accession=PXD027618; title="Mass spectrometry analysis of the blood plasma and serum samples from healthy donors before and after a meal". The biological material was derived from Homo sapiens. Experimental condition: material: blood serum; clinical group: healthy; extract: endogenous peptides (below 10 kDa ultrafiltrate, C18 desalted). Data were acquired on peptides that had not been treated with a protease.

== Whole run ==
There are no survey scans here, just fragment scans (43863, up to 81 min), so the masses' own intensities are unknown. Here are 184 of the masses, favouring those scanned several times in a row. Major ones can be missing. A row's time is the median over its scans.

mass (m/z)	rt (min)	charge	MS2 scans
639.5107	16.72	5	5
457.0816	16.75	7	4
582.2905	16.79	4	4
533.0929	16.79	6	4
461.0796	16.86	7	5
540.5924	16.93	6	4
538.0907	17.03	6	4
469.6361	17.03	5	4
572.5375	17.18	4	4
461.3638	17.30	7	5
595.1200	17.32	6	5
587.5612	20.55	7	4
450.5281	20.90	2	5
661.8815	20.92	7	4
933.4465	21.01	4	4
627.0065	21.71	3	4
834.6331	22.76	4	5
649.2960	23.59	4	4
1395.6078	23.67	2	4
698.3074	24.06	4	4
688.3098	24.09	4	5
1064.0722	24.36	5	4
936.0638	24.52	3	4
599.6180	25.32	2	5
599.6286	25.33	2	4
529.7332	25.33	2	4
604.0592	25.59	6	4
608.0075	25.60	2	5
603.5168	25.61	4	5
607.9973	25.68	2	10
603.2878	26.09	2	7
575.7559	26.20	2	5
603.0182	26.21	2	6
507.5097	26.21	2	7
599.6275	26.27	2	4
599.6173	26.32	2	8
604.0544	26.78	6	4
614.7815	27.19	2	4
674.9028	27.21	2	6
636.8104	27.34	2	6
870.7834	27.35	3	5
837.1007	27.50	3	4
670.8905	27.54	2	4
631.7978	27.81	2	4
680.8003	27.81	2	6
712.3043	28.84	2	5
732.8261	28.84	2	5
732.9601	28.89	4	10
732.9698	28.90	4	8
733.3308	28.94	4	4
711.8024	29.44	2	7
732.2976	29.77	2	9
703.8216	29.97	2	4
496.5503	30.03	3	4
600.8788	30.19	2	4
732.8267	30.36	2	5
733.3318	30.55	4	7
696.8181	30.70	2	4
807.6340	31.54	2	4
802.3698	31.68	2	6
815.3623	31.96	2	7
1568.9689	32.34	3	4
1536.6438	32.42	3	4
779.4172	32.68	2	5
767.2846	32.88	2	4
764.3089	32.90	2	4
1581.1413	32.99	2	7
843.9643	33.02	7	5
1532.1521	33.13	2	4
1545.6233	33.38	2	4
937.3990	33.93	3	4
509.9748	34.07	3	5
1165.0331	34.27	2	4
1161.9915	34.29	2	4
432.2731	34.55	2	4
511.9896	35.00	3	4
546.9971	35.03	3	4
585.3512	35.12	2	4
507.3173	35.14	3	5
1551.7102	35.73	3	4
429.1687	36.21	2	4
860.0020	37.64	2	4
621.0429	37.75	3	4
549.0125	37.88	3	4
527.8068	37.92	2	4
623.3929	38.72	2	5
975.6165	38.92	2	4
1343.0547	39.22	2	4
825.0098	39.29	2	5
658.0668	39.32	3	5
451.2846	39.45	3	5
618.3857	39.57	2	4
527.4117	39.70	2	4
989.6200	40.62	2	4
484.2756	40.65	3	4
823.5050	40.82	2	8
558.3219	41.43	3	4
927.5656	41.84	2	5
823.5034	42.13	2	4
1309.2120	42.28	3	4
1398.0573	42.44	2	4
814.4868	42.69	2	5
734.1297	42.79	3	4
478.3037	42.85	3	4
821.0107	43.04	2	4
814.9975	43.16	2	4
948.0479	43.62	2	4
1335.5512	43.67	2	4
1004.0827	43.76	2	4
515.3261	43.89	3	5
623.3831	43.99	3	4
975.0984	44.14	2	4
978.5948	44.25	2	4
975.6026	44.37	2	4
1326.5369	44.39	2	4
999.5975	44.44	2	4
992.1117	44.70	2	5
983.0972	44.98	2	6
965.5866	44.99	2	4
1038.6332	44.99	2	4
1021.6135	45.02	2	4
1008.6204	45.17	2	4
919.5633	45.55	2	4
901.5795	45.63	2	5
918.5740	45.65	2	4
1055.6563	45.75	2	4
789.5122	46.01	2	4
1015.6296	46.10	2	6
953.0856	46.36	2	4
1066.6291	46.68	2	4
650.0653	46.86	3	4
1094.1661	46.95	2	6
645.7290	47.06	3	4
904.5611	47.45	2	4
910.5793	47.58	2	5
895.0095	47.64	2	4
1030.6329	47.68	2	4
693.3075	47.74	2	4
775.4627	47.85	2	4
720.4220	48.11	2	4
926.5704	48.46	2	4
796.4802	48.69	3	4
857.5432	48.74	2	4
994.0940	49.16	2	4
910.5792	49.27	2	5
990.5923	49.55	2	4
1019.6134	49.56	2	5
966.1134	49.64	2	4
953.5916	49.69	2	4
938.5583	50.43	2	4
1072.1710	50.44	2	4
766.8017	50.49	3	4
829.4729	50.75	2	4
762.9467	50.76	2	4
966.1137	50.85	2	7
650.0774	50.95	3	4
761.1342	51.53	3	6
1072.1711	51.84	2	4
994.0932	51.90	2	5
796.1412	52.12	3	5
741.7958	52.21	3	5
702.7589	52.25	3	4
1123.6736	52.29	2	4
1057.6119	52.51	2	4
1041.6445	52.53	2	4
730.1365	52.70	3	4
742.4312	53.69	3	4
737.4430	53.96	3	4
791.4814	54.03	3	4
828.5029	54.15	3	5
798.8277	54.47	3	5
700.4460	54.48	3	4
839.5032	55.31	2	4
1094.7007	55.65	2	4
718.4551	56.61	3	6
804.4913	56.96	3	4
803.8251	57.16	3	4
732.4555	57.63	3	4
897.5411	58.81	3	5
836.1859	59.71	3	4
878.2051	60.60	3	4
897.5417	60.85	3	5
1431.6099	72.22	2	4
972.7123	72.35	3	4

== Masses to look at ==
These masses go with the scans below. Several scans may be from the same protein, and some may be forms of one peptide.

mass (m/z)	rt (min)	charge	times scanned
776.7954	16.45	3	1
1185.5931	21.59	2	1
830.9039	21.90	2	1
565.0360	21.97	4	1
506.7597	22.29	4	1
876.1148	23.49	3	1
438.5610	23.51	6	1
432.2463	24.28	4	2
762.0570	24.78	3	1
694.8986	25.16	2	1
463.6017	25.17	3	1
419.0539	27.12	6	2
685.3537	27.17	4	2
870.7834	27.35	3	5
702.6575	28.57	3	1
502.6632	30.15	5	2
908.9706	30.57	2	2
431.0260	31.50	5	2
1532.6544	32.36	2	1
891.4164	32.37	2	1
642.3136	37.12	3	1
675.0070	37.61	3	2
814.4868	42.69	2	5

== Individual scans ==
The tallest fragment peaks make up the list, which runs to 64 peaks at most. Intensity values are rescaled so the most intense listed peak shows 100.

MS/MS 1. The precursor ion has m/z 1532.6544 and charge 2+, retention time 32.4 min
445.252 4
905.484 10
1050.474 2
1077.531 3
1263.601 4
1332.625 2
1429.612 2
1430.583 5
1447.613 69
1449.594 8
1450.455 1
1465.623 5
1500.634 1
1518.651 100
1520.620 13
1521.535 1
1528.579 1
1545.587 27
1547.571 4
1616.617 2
Proposed peptides: not identified

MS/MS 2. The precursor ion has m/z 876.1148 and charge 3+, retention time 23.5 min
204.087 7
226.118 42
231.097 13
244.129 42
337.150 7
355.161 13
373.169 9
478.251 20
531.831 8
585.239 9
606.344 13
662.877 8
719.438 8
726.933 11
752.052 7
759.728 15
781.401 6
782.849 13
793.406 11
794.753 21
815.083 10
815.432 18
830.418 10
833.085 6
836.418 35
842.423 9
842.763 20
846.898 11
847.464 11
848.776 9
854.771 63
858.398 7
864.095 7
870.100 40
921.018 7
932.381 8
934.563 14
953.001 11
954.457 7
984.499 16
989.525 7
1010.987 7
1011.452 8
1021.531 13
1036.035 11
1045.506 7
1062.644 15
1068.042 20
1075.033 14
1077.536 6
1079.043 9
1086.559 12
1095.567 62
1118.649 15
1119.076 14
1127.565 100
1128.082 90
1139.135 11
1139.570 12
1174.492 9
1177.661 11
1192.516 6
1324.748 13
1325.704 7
Proposed peptides:
1. [Acetyl]-SDKPDM[Oxidation]AEIEKFDKSKLKKTET (fairly high, 95%)
Protein: Thymosin beta-4 (TMSB4X, P62328)
Annotated peaks: 1127.565 [y19^2+], 870.100 [parent-H2O^3+], 794.753 [y20^3+], 478.251 [y4], 1062.644 [y9], 1119.076 [y19-NH3^2+], 934.563 [y8], 1075.033 [b18^2+], 355.161 [b3-H2O], 1021.531 [y17^2+], 1324.748 [y11], 782.849 [b13^2+], 231.097 [y2-H2O], 606.344 [y5], 726.933 [y12^2+], 1177.661 [y10], 846.898 [b14^2+], 1174.492 [b10], 1079.043 [y18^2+], 373.169 [b3], 531.831 [y9^2+], 719.438 [y6], 932.381 [b8], 662.877 [y11^2+], 1010.987 [b17^2+], 954.457 [b16^2+]

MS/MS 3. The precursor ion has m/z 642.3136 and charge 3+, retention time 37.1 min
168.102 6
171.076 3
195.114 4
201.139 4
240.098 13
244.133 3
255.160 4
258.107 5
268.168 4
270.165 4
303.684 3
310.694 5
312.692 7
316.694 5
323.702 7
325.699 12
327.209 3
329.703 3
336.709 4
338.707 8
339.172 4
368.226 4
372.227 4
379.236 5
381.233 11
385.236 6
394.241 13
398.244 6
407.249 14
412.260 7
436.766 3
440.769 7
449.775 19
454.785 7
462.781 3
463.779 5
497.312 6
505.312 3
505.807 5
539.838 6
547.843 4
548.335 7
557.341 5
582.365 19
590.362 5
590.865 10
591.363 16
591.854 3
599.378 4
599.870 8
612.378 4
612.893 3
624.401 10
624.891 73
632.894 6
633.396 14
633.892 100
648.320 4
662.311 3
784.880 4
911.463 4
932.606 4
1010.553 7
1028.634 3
Proposed peptides:
1. [Acetyl]-AGSVADSDAVVKLDDGHLN (low, 60%)
Protein: Galectin-related protein (LGALSL, Q3ZCW2), if the peptide is right
Annotated peaks: 240.098 [b3-H2O], 258.107 [b3], 784.880 [y15^2+], 339.172 [b4-H2O], 911.463 [y8], 171.076 [b2]

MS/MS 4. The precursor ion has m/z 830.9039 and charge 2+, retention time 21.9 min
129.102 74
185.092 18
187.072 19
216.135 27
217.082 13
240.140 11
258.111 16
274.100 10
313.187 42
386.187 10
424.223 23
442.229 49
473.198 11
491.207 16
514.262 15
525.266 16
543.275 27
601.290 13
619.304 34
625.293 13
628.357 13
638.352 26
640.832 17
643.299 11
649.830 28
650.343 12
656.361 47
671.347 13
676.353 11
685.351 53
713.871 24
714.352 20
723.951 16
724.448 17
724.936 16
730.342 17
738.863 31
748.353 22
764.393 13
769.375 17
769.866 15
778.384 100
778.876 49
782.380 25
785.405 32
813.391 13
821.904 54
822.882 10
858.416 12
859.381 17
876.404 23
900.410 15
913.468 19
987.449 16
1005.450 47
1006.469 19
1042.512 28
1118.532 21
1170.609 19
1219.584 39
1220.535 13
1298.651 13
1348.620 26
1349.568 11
Proposed peptides:
1. PSKETIEQEKQAGES (high, 99%)
Protein: Thymosin beta-4 (TMSB4X, P62328)
Annotated peaks: 778.384 [b14^2+], 821.904 [parent-H2O^2+], 685.351 [b12^2+], 442.229 [b4], 1005.450 [y9], 656.361 [b6], 313.187 [b3], 1219.584 [y11], 619.304 [y6], 785.405 [b7], 738.863 [y13^2+], 649.830 [b11^2+], 1042.512 [b9], 543.275 [b5], 216.135 [internal-SK], 638.352 [b6-H2O], 1348.620 [y12], 782.380 [y14^2+], 713.871 [b13^2+], 876.404 [y8], 424.223 [b4-H2O], 748.353 [y7], 1118.532 [y10], 1170.609 [b10], 187.072 [internal-GE], 913.468 [b8], 185.092 [b2], 769.375 [b14-H2O^2+], 640.832 [b11-H2O^2+], 730.342 [y7-H2O], 859.381 [y8-NH3], 525.266 [b5-H2O], 987.449 [y9-H2O], 491.207 [y5], 258.111 [internal-EQ], 514.262 [internal-QEKQ], 769.866 [b14-NH3^2+], 217.082 [y2-H2O], 601.290 [y6-H2O], 1298.651 [b11], 473.198 [y5-H2O], 676.353 [b12-H2O^2+], 274.100 [y3-H2O]

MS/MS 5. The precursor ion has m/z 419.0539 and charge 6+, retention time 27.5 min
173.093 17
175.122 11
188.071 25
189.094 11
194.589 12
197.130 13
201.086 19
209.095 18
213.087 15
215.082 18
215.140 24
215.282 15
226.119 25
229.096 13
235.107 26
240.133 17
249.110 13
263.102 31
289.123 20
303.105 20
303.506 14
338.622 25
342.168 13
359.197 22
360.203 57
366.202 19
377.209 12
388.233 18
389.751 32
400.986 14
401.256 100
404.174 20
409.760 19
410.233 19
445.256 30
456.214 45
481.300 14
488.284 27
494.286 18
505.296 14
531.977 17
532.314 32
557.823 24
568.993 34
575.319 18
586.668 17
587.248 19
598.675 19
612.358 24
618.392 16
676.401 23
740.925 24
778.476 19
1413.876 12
Proposed peptides:
1. [Acetyl]-SDKPDMAEIEKFDKSKLKKTE (high, 98%)
Protein: Thymosin beta-4 (TMSB4X, P62328)
Annotated peaks: 532.314 [y13^3+ isotope], 612.358 [y10^2+], 740.925 [y12^2+], 676.401 [y11^2+], 359.197 [y3-H2O], 598.675 [y15^3+], 494.286 [y12^3+], 531.977 [y13^3+], 618.392 [y5], 481.300 [y8^2+], 505.296 [y4], 249.110 [y2], 377.209 [y3]

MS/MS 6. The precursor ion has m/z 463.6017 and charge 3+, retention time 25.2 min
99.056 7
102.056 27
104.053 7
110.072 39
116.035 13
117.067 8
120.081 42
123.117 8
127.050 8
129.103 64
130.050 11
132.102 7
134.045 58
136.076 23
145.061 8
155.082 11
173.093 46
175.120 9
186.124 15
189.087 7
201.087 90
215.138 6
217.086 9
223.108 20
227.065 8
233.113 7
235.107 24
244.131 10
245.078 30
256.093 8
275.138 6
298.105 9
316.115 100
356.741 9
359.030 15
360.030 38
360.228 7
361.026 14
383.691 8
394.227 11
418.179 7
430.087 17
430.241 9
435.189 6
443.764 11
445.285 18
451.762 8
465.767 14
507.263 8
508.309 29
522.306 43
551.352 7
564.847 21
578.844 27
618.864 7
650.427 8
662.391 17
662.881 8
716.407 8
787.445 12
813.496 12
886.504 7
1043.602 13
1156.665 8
Proposed peptides:
1. TGGKYVPRAILVD (high, 99%)
Protein: Tubulin beta chain (TUBB, P07437)
Annotated peaks: 134.045 [y1], 522.306 [b10^2+], 578.844 [b11^2+], 136.076 [Imm-Y], 465.767 [b9^2+], 116.035 [y1-H2O], 1043.602 [b10], 430.241 [b8^2+], 1156.665 [b11], 507.263 [b5], 233.113 [y2]

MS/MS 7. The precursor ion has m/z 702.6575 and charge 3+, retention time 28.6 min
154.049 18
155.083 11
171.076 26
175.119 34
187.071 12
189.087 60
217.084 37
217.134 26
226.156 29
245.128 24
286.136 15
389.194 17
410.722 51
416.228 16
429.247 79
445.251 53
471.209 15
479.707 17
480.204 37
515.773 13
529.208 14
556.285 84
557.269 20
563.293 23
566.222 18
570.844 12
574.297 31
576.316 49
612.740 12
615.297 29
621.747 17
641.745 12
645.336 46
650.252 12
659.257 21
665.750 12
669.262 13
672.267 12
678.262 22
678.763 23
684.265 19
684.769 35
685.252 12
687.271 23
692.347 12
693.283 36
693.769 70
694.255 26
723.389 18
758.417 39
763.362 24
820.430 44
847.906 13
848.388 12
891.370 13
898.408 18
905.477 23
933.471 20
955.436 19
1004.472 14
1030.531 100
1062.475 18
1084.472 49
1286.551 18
Proposed peptides:
1. SDPGPHPEPGEGEPFFPKGQ (low, 60%)
Protein: Sodium/hydrogen exchanger 1 (SLC9A1, P19634), if the peptide is right
Annotated peaks: 429.247 [y4], 410.722 [y7^2+], 576.316 [y5], 820.430 [y7], 723.389 [y6], 1286.551 [b13], 187.071 [y2-NH3]

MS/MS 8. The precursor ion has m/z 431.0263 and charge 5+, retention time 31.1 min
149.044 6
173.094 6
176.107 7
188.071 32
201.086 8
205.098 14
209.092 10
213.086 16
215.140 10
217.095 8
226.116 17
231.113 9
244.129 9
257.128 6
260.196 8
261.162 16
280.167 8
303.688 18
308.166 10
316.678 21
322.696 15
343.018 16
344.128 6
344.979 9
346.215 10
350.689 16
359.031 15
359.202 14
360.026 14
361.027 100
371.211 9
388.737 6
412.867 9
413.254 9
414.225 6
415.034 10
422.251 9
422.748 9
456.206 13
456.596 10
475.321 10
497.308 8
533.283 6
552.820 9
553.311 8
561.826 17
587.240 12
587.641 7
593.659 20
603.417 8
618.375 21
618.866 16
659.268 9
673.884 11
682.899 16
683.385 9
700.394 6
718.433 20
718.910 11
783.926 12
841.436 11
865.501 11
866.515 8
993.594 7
Proposed peptides:
1. [Acetyl]-SDKPDMAEIEKFDKSKLK (high, 98%)
Protein: Thymosin beta-4 (TMSB4X, P62328)
Annotated peaks: 618.375 [y10^2+], 718.433 [y6], 593.659 [y15^3+], 561.826 [y9^2+], 682.899 [y11^2+], 456.206 [internal-DKPD], 783.926 [y13^2+], 865.501 [y7], 841.436 [y14^2+], 673.884 [y11-H2O^2+], 475.321 [y4], 552.820 [y9-H2O^2+], 260.196 [y2], 553.311 [y9-NH3^2+], 497.308 [y8^2+], 603.417 [y5], 993.594 [y8], 344.128 [internal-PDM]

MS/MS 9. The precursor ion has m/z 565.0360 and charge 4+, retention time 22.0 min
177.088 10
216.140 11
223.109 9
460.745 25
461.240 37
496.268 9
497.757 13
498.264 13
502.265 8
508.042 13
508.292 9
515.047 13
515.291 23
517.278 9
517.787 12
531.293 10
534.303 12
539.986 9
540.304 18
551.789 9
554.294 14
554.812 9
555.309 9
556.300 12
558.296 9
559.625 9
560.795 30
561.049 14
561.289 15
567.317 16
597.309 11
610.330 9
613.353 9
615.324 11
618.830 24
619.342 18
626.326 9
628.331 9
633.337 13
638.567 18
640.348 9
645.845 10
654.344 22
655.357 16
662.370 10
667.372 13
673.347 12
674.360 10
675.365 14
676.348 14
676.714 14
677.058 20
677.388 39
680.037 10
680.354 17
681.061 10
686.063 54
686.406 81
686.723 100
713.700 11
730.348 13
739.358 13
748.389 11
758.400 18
Proposed peptides:
1. HLRNKTEDLEATSEHFKTT (fairly high, 90%)
Protein: Vesicle-associated membrane protein 8 (VAMP8, Q9BV40)
Annotated peaks: 618.830 [b10^2+], 654.344 [b11^2+], 554.294 [b9^2+], 633.337 [y5], 498.264 [b8^2+ isotope], 497.757 [b8^2+], 615.324 [y5-H2O], 748.389 [b13^2+], 496.268 [y4]

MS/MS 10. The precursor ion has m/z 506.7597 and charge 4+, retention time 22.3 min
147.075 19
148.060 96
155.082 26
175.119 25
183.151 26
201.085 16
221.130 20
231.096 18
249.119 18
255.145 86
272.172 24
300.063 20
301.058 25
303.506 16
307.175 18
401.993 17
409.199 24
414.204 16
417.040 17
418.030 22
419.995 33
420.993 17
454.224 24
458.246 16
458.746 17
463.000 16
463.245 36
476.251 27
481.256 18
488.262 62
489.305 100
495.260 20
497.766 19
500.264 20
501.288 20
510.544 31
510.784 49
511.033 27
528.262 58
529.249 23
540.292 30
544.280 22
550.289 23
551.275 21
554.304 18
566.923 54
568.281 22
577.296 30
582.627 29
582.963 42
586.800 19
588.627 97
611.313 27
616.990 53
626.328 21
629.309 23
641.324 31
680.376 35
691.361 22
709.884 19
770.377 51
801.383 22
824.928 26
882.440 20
Proposed peptides:
1. ARGENLEHLRNKTEDLE (high, 99%)
Protein: Vesicle-associated membrane protein 8 (VAMP8, Q9BV40)
Annotated peaks: 588.627 [b15^3+], 148.060 [y1], 528.262 [b5], 770.377 [b7], 641.324 [b6], 824.928 [b14^2+], 454.224 [b8^2+], 550.289 [b14^3+], 626.328 [b16^3+], 882.440 [b15^2+], 709.884 [b12^2+], 414.204 [b4]

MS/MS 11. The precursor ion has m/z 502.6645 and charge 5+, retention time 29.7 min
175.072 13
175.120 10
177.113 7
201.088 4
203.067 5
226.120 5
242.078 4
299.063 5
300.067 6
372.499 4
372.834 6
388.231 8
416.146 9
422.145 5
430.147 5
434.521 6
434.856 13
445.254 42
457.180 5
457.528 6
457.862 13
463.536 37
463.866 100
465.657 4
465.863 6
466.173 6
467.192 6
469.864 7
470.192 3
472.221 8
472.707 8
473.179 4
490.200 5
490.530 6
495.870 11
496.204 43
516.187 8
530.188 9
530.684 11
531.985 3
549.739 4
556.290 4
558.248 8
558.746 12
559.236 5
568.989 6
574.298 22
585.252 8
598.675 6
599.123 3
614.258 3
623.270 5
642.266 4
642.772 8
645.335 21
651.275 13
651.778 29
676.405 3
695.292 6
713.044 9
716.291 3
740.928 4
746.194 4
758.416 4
Same neutral mass as scan 5, at another charge, but 2 min later. The peaks in common include scan 5's y11^2+, y12^2+, y13^3+ and y15^3+.
Proposed peptides:
1. [Acetyl]-SDKPDMAEIEKFDKSKLKKTE (fairly high, 90%)
Protein: Thymosin beta-4 (TMSB4X, P62328)
Annotated peaks: 713.044 [y18^3+], 585.252 [b5], 598.675 [y15^3+], 740.928 [y12^2+], 716.291 [b6], 676.405 [y11^2+], 531.985 [y13^3+]

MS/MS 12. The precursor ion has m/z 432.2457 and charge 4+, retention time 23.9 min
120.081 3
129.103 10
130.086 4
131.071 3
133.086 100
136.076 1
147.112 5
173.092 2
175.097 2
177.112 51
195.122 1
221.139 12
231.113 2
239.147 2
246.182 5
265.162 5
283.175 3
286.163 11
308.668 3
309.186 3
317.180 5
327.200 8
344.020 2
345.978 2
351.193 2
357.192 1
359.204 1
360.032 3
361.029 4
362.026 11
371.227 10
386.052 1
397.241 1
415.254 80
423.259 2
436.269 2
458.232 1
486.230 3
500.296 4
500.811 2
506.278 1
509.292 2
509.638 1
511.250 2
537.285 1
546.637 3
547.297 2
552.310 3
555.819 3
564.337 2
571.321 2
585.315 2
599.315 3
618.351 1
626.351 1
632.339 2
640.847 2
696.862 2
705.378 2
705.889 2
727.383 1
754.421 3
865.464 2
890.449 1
Proposed peptides:
1. AERELQQIRINEVK (fairly high, 90%)
Protein: Twinfilin-2 (TWF2, Q6IBS0)
Annotated peaks: 129.103 [y1-H2O], 246.182 [y2], 147.112 [y1], 130.086 [y1-NH3], 500.296 [y8^2+], 599.315 [b5], 555.819 [y9-NH3^2+], 486.230 [b4], 552.310 [y13^3+], 173.092 [a2], 436.269 [y7^2+], 571.321 [a5], 564.337 [y9^2+], 585.315 [y5-NH3], 509.292 [y12^3+], 357.192 [b3], 458.232 [a4], 727.383 [b6]

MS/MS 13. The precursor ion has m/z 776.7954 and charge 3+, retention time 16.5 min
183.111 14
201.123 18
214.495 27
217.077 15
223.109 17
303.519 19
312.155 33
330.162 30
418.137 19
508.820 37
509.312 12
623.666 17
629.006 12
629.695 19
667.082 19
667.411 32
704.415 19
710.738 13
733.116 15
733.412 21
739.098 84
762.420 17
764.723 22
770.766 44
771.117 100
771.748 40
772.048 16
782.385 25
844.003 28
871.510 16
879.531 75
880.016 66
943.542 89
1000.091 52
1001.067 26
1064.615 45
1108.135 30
Proposed peptides:
1. ISELKAEAVKKDRRKKLTQS (fairly high, 90%)
Protein: Insulin-like growth factor-binding protein 5 (IGFBP5, P24593)
Annotated peaks: 771.117 [parent-NH3^3+], 943.542 [y16^2+], 739.098 [y19^3+], 879.531 [y15^2+], 1000.091 [y17^2+], 1064.615 [y18^2+], 508.820 [y8^2+], 312.155 [b3-H2O], 1108.135 [y19^2+], 330.162 [b3], 844.003 [y14^2+], 704.415 [y6], 201.123 [b2], 217.077 [y2-NH3], 183.111 [b2-H2O]

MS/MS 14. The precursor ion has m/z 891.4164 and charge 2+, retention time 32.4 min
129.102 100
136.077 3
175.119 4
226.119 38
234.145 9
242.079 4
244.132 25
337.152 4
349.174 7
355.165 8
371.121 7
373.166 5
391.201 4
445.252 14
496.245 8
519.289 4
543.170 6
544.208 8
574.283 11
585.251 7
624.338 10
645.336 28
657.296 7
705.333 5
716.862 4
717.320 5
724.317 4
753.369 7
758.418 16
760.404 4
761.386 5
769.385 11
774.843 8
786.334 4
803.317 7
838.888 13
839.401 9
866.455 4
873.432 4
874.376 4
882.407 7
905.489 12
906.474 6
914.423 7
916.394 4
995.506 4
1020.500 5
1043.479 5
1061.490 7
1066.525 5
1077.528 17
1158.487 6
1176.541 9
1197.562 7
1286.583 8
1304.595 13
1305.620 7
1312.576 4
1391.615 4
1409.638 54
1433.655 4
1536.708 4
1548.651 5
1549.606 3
Proposed peptides:
1. [Acetyl]-SDKPDMAEIEKFDKS (high, 99%)
Protein: Thymosin beta-4 (TMSB4X, P62328)
Annotated peaks: 1409.638 [y12], 838.888 [b14^2+], 769.385 [y13^2+], 624.338 [y5], 234.145 [y2], 355.165 [b3-H2O], 1286.583 [b11], 496.245 [y4], 774.843 [b13^2+], 349.174 [y3], 882.407 [parent-H2O^2+], 753.369 [y6], 585.251 [b5], 1197.562 [y10], 1158.487 [b10], 373.166 [b3], 1066.525 [y9], 705.333 [y12^2+], 1548.651 [b13], 717.320 [b12^2+], 995.506 [y8], 866.455 [y7], 1312.576 [y11], 1433.655 [b12], 519.289 [internal-KFDK]

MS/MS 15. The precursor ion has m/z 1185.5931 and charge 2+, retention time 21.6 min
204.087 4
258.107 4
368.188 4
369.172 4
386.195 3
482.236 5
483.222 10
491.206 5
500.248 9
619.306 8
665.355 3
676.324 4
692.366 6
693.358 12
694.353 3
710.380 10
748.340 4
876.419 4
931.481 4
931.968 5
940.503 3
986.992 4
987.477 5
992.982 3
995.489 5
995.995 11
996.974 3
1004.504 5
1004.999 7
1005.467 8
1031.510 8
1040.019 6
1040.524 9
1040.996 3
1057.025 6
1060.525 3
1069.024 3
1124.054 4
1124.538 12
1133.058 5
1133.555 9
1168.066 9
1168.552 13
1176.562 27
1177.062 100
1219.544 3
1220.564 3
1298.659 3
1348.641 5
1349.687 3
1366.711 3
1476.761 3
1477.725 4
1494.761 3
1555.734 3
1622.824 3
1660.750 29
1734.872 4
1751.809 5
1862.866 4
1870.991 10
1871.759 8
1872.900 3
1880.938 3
Relative to scan 4, this peptide measures about 709.38 Da heavier. The peaks in common include scan 4's y5, y6, y7, y8, y9 and y12. Moved by the same mass, divided by the ion's charge: scan 4's b7 to 1494.761 (b13 here), b8 to 1622.824 (b14 here), b11^2+ to 1004.504 (b17^2+ here), b12^2+ to 1040.019 (b18^2+ here), b14^2+ to 1133.058 (b20^2+ here).
Proposed peptides:
1. QEKNPLPSKETIEQEKQAGES (high, 99%)
Protein: Thymosin beta-4 (TMSB4X, P62328)
Annotated peaks: 1177.062 [parent-NH3^2+], 1176.562 [parent-H2O^2+], 693.358 [b6-NH3], 1124.538 [b20-NH3^2+], 995.995 [b17-NH3^2+], 483.222 [b4-NH3], 710.380 [b6], 1133.555 [b20^2+ isotope], 1040.524 [b18^2+ isotope], 500.248 [b4], 1031.510 [b18-NH3^2+], 1005.467 [y9], 619.306 [y6], 1004.999 [b17^2+ isotope], 1040.019 [b18^2+], 692.366 [b6-H2O], 1057.025 [y19^2+], 482.236 [b4-H2O], 995.489 [b17-H2O^2+], 1133.058 [b20^2+], 931.968 [b16-NH3^2+], 1004.504 [b17^2+], 491.206 [y5], 1348.641 [y12], 1477.725 [b13-NH3], 748.340 [y7], 876.419 [y8], 368.188 [b3-H2O], 369.172 [b3-NH3], 931.481 [b16-H2O^2+], 1124.054 [b20-H2O^2+], 258.107 [b2], 1734.872 [b15-NH3], 1476.761 [b13-H2O], 386.195 [b3], 992.982 [y18^2+], 940.503 [b16^2+], 1494.761 [b13], 1622.824 [b14]

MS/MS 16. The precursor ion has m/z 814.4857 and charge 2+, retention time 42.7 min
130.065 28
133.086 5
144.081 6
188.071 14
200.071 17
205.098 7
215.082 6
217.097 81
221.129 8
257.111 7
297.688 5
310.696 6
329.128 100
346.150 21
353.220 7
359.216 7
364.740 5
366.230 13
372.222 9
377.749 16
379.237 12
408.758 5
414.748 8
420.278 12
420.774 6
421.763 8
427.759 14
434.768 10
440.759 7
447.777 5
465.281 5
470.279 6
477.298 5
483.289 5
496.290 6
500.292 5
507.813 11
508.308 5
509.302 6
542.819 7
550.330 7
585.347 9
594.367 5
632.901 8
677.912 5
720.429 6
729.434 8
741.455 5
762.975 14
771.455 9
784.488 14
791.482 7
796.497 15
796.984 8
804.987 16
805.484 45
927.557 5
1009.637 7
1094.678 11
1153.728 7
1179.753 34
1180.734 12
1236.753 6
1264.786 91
Proposed peptides: unknown

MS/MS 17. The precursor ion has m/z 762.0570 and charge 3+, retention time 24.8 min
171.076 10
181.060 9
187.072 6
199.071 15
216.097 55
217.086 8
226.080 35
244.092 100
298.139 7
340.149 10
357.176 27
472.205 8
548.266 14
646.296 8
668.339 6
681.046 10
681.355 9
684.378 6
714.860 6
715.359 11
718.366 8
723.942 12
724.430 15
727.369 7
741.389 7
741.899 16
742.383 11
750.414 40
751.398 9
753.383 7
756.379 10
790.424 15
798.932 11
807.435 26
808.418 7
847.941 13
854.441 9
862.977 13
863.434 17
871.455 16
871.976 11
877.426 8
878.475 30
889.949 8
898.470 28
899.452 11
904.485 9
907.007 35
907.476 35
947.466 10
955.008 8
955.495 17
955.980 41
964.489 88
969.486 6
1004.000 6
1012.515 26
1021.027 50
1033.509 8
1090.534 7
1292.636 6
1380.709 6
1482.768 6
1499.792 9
Proposed peptides:
1. NEIDAQNPQIKRITDKADTN (fairly high, 90%)
Protein: Synaptosomal-associated protein 23 (SNAP23, O00161)
Annotated peaks: 244.092 [b2], 964.489 [y17^2+], 216.097 [a2], 1021.027 [y18^2+], 955.980 [y17-NH3^2+], 750.414 [y13^2+], 226.080 [b2-H2O], 898.470 [y16-NH3^2+], 357.176 [b3], 1012.515 [y18-NH3^2+], 807.435 [y14^2+], 955.495 [y17-H2O^2+], 741.899 [y13-NH3^2+], 871.455 [y15^2+], 548.266 [y5], 798.932 [y14-NH3^2+], 756.379 [parent-NH3^3+], 340.149 [b3-NH3], 1499.792 [y13], 472.205 [b4], 877.426 [y8], 1033.509 [y9], 1482.768 [y13-NH3], 187.072 [internal-DA]

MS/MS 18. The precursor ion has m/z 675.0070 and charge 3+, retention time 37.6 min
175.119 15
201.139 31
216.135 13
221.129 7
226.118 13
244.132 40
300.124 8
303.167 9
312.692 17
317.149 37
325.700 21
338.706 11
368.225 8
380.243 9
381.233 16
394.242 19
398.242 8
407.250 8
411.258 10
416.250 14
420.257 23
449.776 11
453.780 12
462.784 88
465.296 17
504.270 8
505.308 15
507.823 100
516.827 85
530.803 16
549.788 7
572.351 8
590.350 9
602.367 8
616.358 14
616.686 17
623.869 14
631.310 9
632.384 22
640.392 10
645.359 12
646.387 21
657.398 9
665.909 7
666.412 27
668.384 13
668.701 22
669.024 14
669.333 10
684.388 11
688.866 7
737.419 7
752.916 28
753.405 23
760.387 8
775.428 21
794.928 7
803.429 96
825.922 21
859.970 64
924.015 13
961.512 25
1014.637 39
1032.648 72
Relative to scan 14, this peptide measures about 241.18 Da heavier. Shifted by that mass, divided by the ion's charge: that scan's y3 to 590.350 (y5 here), y4 to 737.419 (y6 here), y12^2+ to 825.922 (y14^2+ here).
Proposed peptides:
1. [Acetyl]-SDKPDMAEIEKFDKSKL (low, 60%)
Protein: Thymosin beta-4 (TMSB4X, P62328), if the peptide is right
Annotated peaks: 825.922 [y14^2+], 645.359 [y11-H2O^2+], 669.333 [parent-NH3^3+], 590.350 [y5], 572.351 [y5-H2O], 737.419 [y6]
Probably co-isolated: SSKITHRIHWESASLLR (3+, m/z 674.37): 175.119 [y1], 303.167 [b3], 416.250 [b4], 646.387 [y6], 775.428 [y7], 961.512 [y8]

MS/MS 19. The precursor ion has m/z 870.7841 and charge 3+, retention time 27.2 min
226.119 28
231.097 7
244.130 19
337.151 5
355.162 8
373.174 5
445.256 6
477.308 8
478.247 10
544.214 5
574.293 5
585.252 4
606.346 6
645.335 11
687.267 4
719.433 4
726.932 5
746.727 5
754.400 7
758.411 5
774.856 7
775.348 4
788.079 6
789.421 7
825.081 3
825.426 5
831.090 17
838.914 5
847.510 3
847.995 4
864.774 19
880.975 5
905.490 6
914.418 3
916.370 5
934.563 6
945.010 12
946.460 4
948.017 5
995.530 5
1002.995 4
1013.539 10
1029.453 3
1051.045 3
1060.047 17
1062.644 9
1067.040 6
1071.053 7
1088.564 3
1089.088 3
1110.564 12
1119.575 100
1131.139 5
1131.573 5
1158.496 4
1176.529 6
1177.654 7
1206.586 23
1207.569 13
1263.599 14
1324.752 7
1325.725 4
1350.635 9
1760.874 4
Compared with scan 2, this peptide measures about 15.99 Da lighter. Shared peaks include that scan's b3, y4, y5, y6, y8, y9, y11 and y12^2+. Shifted by that mass, divided by the ion's charge: scan 2's b8 to 916.370, b10 to 1158.496, b13^2+ to 774.856, b16^2+ to 946.460, b17^2+ to 1002.995.
Proposed peptides:
1. [Acetyl]-SDKPDMAEIEKFDKSKLKKTET (high, 98%)
Protein: Thymosin beta-4 (TMSB4X, P62328)
Annotated peaks: 1119.575 [y19^2+], 244.130 [internal-DK], 864.774 [parent-H2O^3+], 1110.564 [y19-H2O^2+], 478.247 [y4], 1013.539 [y17^2+], 1062.644 [y9], 355.162 [b3-H2O], 789.421 [y20^3+], 774.856 [b13^2+], 1324.752 [y11], 1071.053 [y18^2+], 231.097 [y2-H2O], 934.563 [y8], 606.346 [y5], 1067.040 [b18^2+], 726.932 [y12^2+], 948.017 [y16^2+], 746.727 [y19^3+], 373.174 [b3], 916.370 [b8], 1158.496 [b10], 719.433 [y6], 1002.995 [b17^2+], 847.995 [y14^2+], 585.252 [b5], 946.460 [b16^2+], 847.510 [y7], 1029.453 [b9]

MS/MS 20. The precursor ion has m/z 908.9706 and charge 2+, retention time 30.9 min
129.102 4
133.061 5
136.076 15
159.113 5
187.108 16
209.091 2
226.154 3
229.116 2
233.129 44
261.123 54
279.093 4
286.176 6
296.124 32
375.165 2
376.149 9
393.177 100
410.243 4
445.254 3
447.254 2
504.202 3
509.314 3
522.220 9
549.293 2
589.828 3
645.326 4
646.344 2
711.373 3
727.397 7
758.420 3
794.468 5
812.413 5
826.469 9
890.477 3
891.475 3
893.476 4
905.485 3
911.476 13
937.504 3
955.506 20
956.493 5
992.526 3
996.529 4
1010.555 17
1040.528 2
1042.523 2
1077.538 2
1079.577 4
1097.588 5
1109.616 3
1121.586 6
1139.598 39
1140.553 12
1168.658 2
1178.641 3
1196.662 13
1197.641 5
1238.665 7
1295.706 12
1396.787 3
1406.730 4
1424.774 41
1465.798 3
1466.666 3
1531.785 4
Proposed peptides:
1. SVVPSPKVSDTVVEPYN (high, 99%)
Protein: Tubulin beta chain (TUBB, P07437) (or a close relative)
Annotated peaks: 393.177 [y3], 261.123 [internal-PY], 233.129 [internal-PY-CO], 1424.774 [b14], 296.124 [y2], 187.108 [b2], 136.076 [Imm-Y], 1196.662 [b12], 1295.706 [b13], 522.220 [y4], 376.149 [y3-NH3], 286.176 [b3], 159.113 [a2], 133.061 [y1], 1097.588 [b11], 794.468 [b8], 996.529 [b10], 1406.730 [b14-H2O], 279.093 [y2-NH3], 1079.577 [b11-H2O], 1531.785 [y14], 504.202 [y4-H2O], 1178.641 [b12-H2O], 226.154 [internal-PK], 589.828 [b12-H2O^2+], 1168.658 [a12], 375.165 [y3-H2O], 549.293 [b11^2+]

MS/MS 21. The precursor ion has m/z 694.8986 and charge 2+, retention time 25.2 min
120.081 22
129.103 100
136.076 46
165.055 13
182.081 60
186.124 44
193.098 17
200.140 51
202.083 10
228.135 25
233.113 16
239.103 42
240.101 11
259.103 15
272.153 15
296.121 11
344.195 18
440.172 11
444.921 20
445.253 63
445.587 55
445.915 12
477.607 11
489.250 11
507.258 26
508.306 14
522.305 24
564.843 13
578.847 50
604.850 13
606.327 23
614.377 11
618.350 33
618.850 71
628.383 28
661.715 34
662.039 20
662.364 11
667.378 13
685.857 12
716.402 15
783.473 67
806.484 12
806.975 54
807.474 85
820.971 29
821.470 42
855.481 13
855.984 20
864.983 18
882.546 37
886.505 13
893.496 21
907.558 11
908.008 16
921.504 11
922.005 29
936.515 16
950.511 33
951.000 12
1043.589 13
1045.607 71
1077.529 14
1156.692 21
Same neutral mass as scan 6, at another charge and at about the same time. Shared peaks include scan 6's b5, b10^2+, b11^2+ and y2.
Proposed peptides:
1. TGGKYVPRAILVD (high, 99%)
Protein: Tubulin beta chain (TUBB, P07437)
Annotated peaks: 1045.607 [y9], 783.473 [y7], 578.847 [b11^2+], 136.076 [Imm-Y], 882.546 [y8], 628.383 [b12^2+], 507.258 [b5], 522.305 [b10^2+], 606.327 [b6], 1156.692 [b11], 344.195 [b4], 233.113 [y2], 489.250 [b5-H2O]

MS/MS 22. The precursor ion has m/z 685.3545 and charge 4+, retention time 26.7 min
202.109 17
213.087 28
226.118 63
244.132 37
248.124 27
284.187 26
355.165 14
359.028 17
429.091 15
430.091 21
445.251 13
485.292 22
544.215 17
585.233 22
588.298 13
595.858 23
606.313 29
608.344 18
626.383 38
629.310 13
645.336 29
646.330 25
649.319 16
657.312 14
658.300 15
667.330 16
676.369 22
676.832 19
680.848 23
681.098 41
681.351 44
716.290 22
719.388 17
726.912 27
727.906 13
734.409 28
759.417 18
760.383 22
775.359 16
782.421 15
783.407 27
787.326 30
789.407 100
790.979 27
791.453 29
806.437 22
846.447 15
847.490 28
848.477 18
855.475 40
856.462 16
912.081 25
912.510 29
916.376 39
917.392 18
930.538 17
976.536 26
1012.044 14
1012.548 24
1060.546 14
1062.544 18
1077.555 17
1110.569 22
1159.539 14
Compared with scan 19, the neutral mass is about 128.06 Da heavier. Recurring here: that scan's b8. Moved by the same mass, divided by the ion's charge: that scan's y4 to 606.313 (y5 here), y5 to 734.409 (y6 here), y6 to 847.490 (y7 here), y16^2+ to 1012.044 (y17^2+ here), y19^3+ to 789.407 (y20^3+ here).
Proposed peptides:
1. [Acetyl]-SDKPDMAEIEKFDKSKLKKTETQ (high, 98%)
Protein: Thymosin beta-4 (TMSB4X, P62328)
Annotated peaks: 789.407 [y20^3+], 681.351 [parent-NH3^4+ isotope], 681.098 [parent-NH3^4+], 855.475 [y14^2+], 916.376 [b8], 787.326 [b7], 606.313 [y5], 734.409 [y6], 847.490 [y7], 248.124 [y2], 726.912 [y12^2+], 976.536 [y16^2+], 1012.548 [y17^2+ isotope], 595.858 [y10^2+], 680.848 [parent-H2O^4+], 716.290 [b6], 608.344 [y15^3+], 355.165 [b3-H2O], 1012.044 [y17^2+], 588.298 [y5-H2O]

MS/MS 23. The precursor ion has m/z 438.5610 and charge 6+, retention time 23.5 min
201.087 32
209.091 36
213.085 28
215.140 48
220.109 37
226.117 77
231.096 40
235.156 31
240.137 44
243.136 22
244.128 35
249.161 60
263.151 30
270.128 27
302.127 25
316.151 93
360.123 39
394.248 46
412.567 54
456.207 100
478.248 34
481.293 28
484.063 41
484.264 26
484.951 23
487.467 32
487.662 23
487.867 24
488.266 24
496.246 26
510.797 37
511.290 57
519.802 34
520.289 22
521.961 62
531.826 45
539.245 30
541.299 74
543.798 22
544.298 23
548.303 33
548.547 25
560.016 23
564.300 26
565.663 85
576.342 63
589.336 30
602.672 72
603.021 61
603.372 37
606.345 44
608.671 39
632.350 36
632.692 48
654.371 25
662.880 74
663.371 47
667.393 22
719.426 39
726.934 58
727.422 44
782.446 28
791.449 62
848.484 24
Same neutral mass as scan 2, in a different charge state and at about the same time. Shared peaks include scan 2's y4, y5, y6, y9^2+, y11^2+ and y12^2+.
Proposed peptides:
1. [Acetyl]-SDKPDM[Oxidation]AEIEKFDKSKLKKTET (high, 98%)
Protein: Thymosin beta-4 (TMSB4X, P62328)
Annotated peaks: 456.207 [internal-DKPD], 565.663 [y14^3+], 662.880 [y11^2+], 791.449 [y13^2+], 726.934 [y12^2+], 531.826 [y9^2+], 606.345 [y5], 231.096 [y2-H2O], 360.123 [internal-PDM[Oxidation]], 608.671 [y15^3+], 719.426 [y6], 632.350 [y16^3+], 478.248 [y4], 589.336 [y10^2+], 782.446 [y13-H2O^2+], 654.371 [y11-NH3^2+], 484.951 [y12^3+]

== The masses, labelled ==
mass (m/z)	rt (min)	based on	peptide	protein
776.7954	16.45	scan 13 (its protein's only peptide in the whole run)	ISELKAEAVKKDRRKKLTQS	IGFBP5 (rests on one peptide)
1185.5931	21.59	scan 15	QEKNPLPSKETIEQEKQAGES	TMSB4X
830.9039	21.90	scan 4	PSKETIEQEKQAGES	TMSB4X
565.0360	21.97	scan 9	HLRNKTEDLEATSEHFKTT	VAMP8
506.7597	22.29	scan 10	ARGENLEHLRNKTEDLE	VAMP8
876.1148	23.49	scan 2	[Acetyl]-SDKPDM[Oxidation]AEIEKFDKSKLKKTET	TMSB4X
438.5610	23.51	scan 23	[Acetyl]-SDKPDM[Oxidation]AEIEKFDKSKLKKTET	TMSB4X
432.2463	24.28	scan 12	AERELQQIRINEVK	TWF2
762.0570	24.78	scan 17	NEIDAQNPQIKRITDKADTN	SNAP23
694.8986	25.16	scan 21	TGGKYVPRAILVD	TUBB
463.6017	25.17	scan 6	TGGKYVPRAILVD	TUBB
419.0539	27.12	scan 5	[Acetyl]-SDKPDMAEIEKFDKSKLKKTE	TMSB4X
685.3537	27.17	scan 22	[Acetyl]-SDKPDMAEIEKFDKSKLKKTETQ	TMSB4X
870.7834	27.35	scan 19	[Acetyl]-SDKPDMAEIEKFDKSKLKKTET	TMSB4X
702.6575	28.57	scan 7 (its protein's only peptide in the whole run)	SDPGPHPEPGEGEPFFPKGQ (uncertain)	SLC9A1, if the peptide is right (rests on one peptide)
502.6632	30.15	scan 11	[Acetyl]-SDKPDMAEIEKFDKSKLKKTE	TMSB4X
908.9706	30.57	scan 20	SVVPSPKVSDTVVEPYN	TUBB (or a close relative)
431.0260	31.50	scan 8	[Acetyl]-SDKPDMAEIEKFDKSKLK	TMSB4X
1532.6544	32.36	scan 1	unknown	-
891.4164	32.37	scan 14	[Acetyl]-SDKPDMAEIEKFDKS	TMSB4X
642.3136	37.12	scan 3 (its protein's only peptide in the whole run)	[Acetyl]-AGSVADSDAVVKLDDGHLN (uncertain)	LGALSL, if the peptide is right (rests on one peptide)
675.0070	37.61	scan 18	[Acetyl]-SDKPDMAEIEKFDKSKL (uncertain)	TMSB4X, if the peptide is right
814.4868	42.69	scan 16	unknown	-

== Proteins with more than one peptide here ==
- Scans 2, 4, 5, 8, 11, 14, 15, 19, 22 and 23: 7 peptides of Thymosin beta-4 (TMSB4X, P62328). These scans cover residues 2-44 of its 44 residues. Scan 18 may belong here too.
- Scans 6, 20 and 21: 2 peptides of Tubulin beta chain (TUBB, P07437). These scans cover residues 55-67 and 168-184 of its 444 residues. 1 of the peptides could also come from a close relative.
- Scans 9 and 10: 2 peptides of Vesicle-associated membrane protein 8 (VAMP8, Q9BV40). These scans cover residues 36-61 of its 100 residues.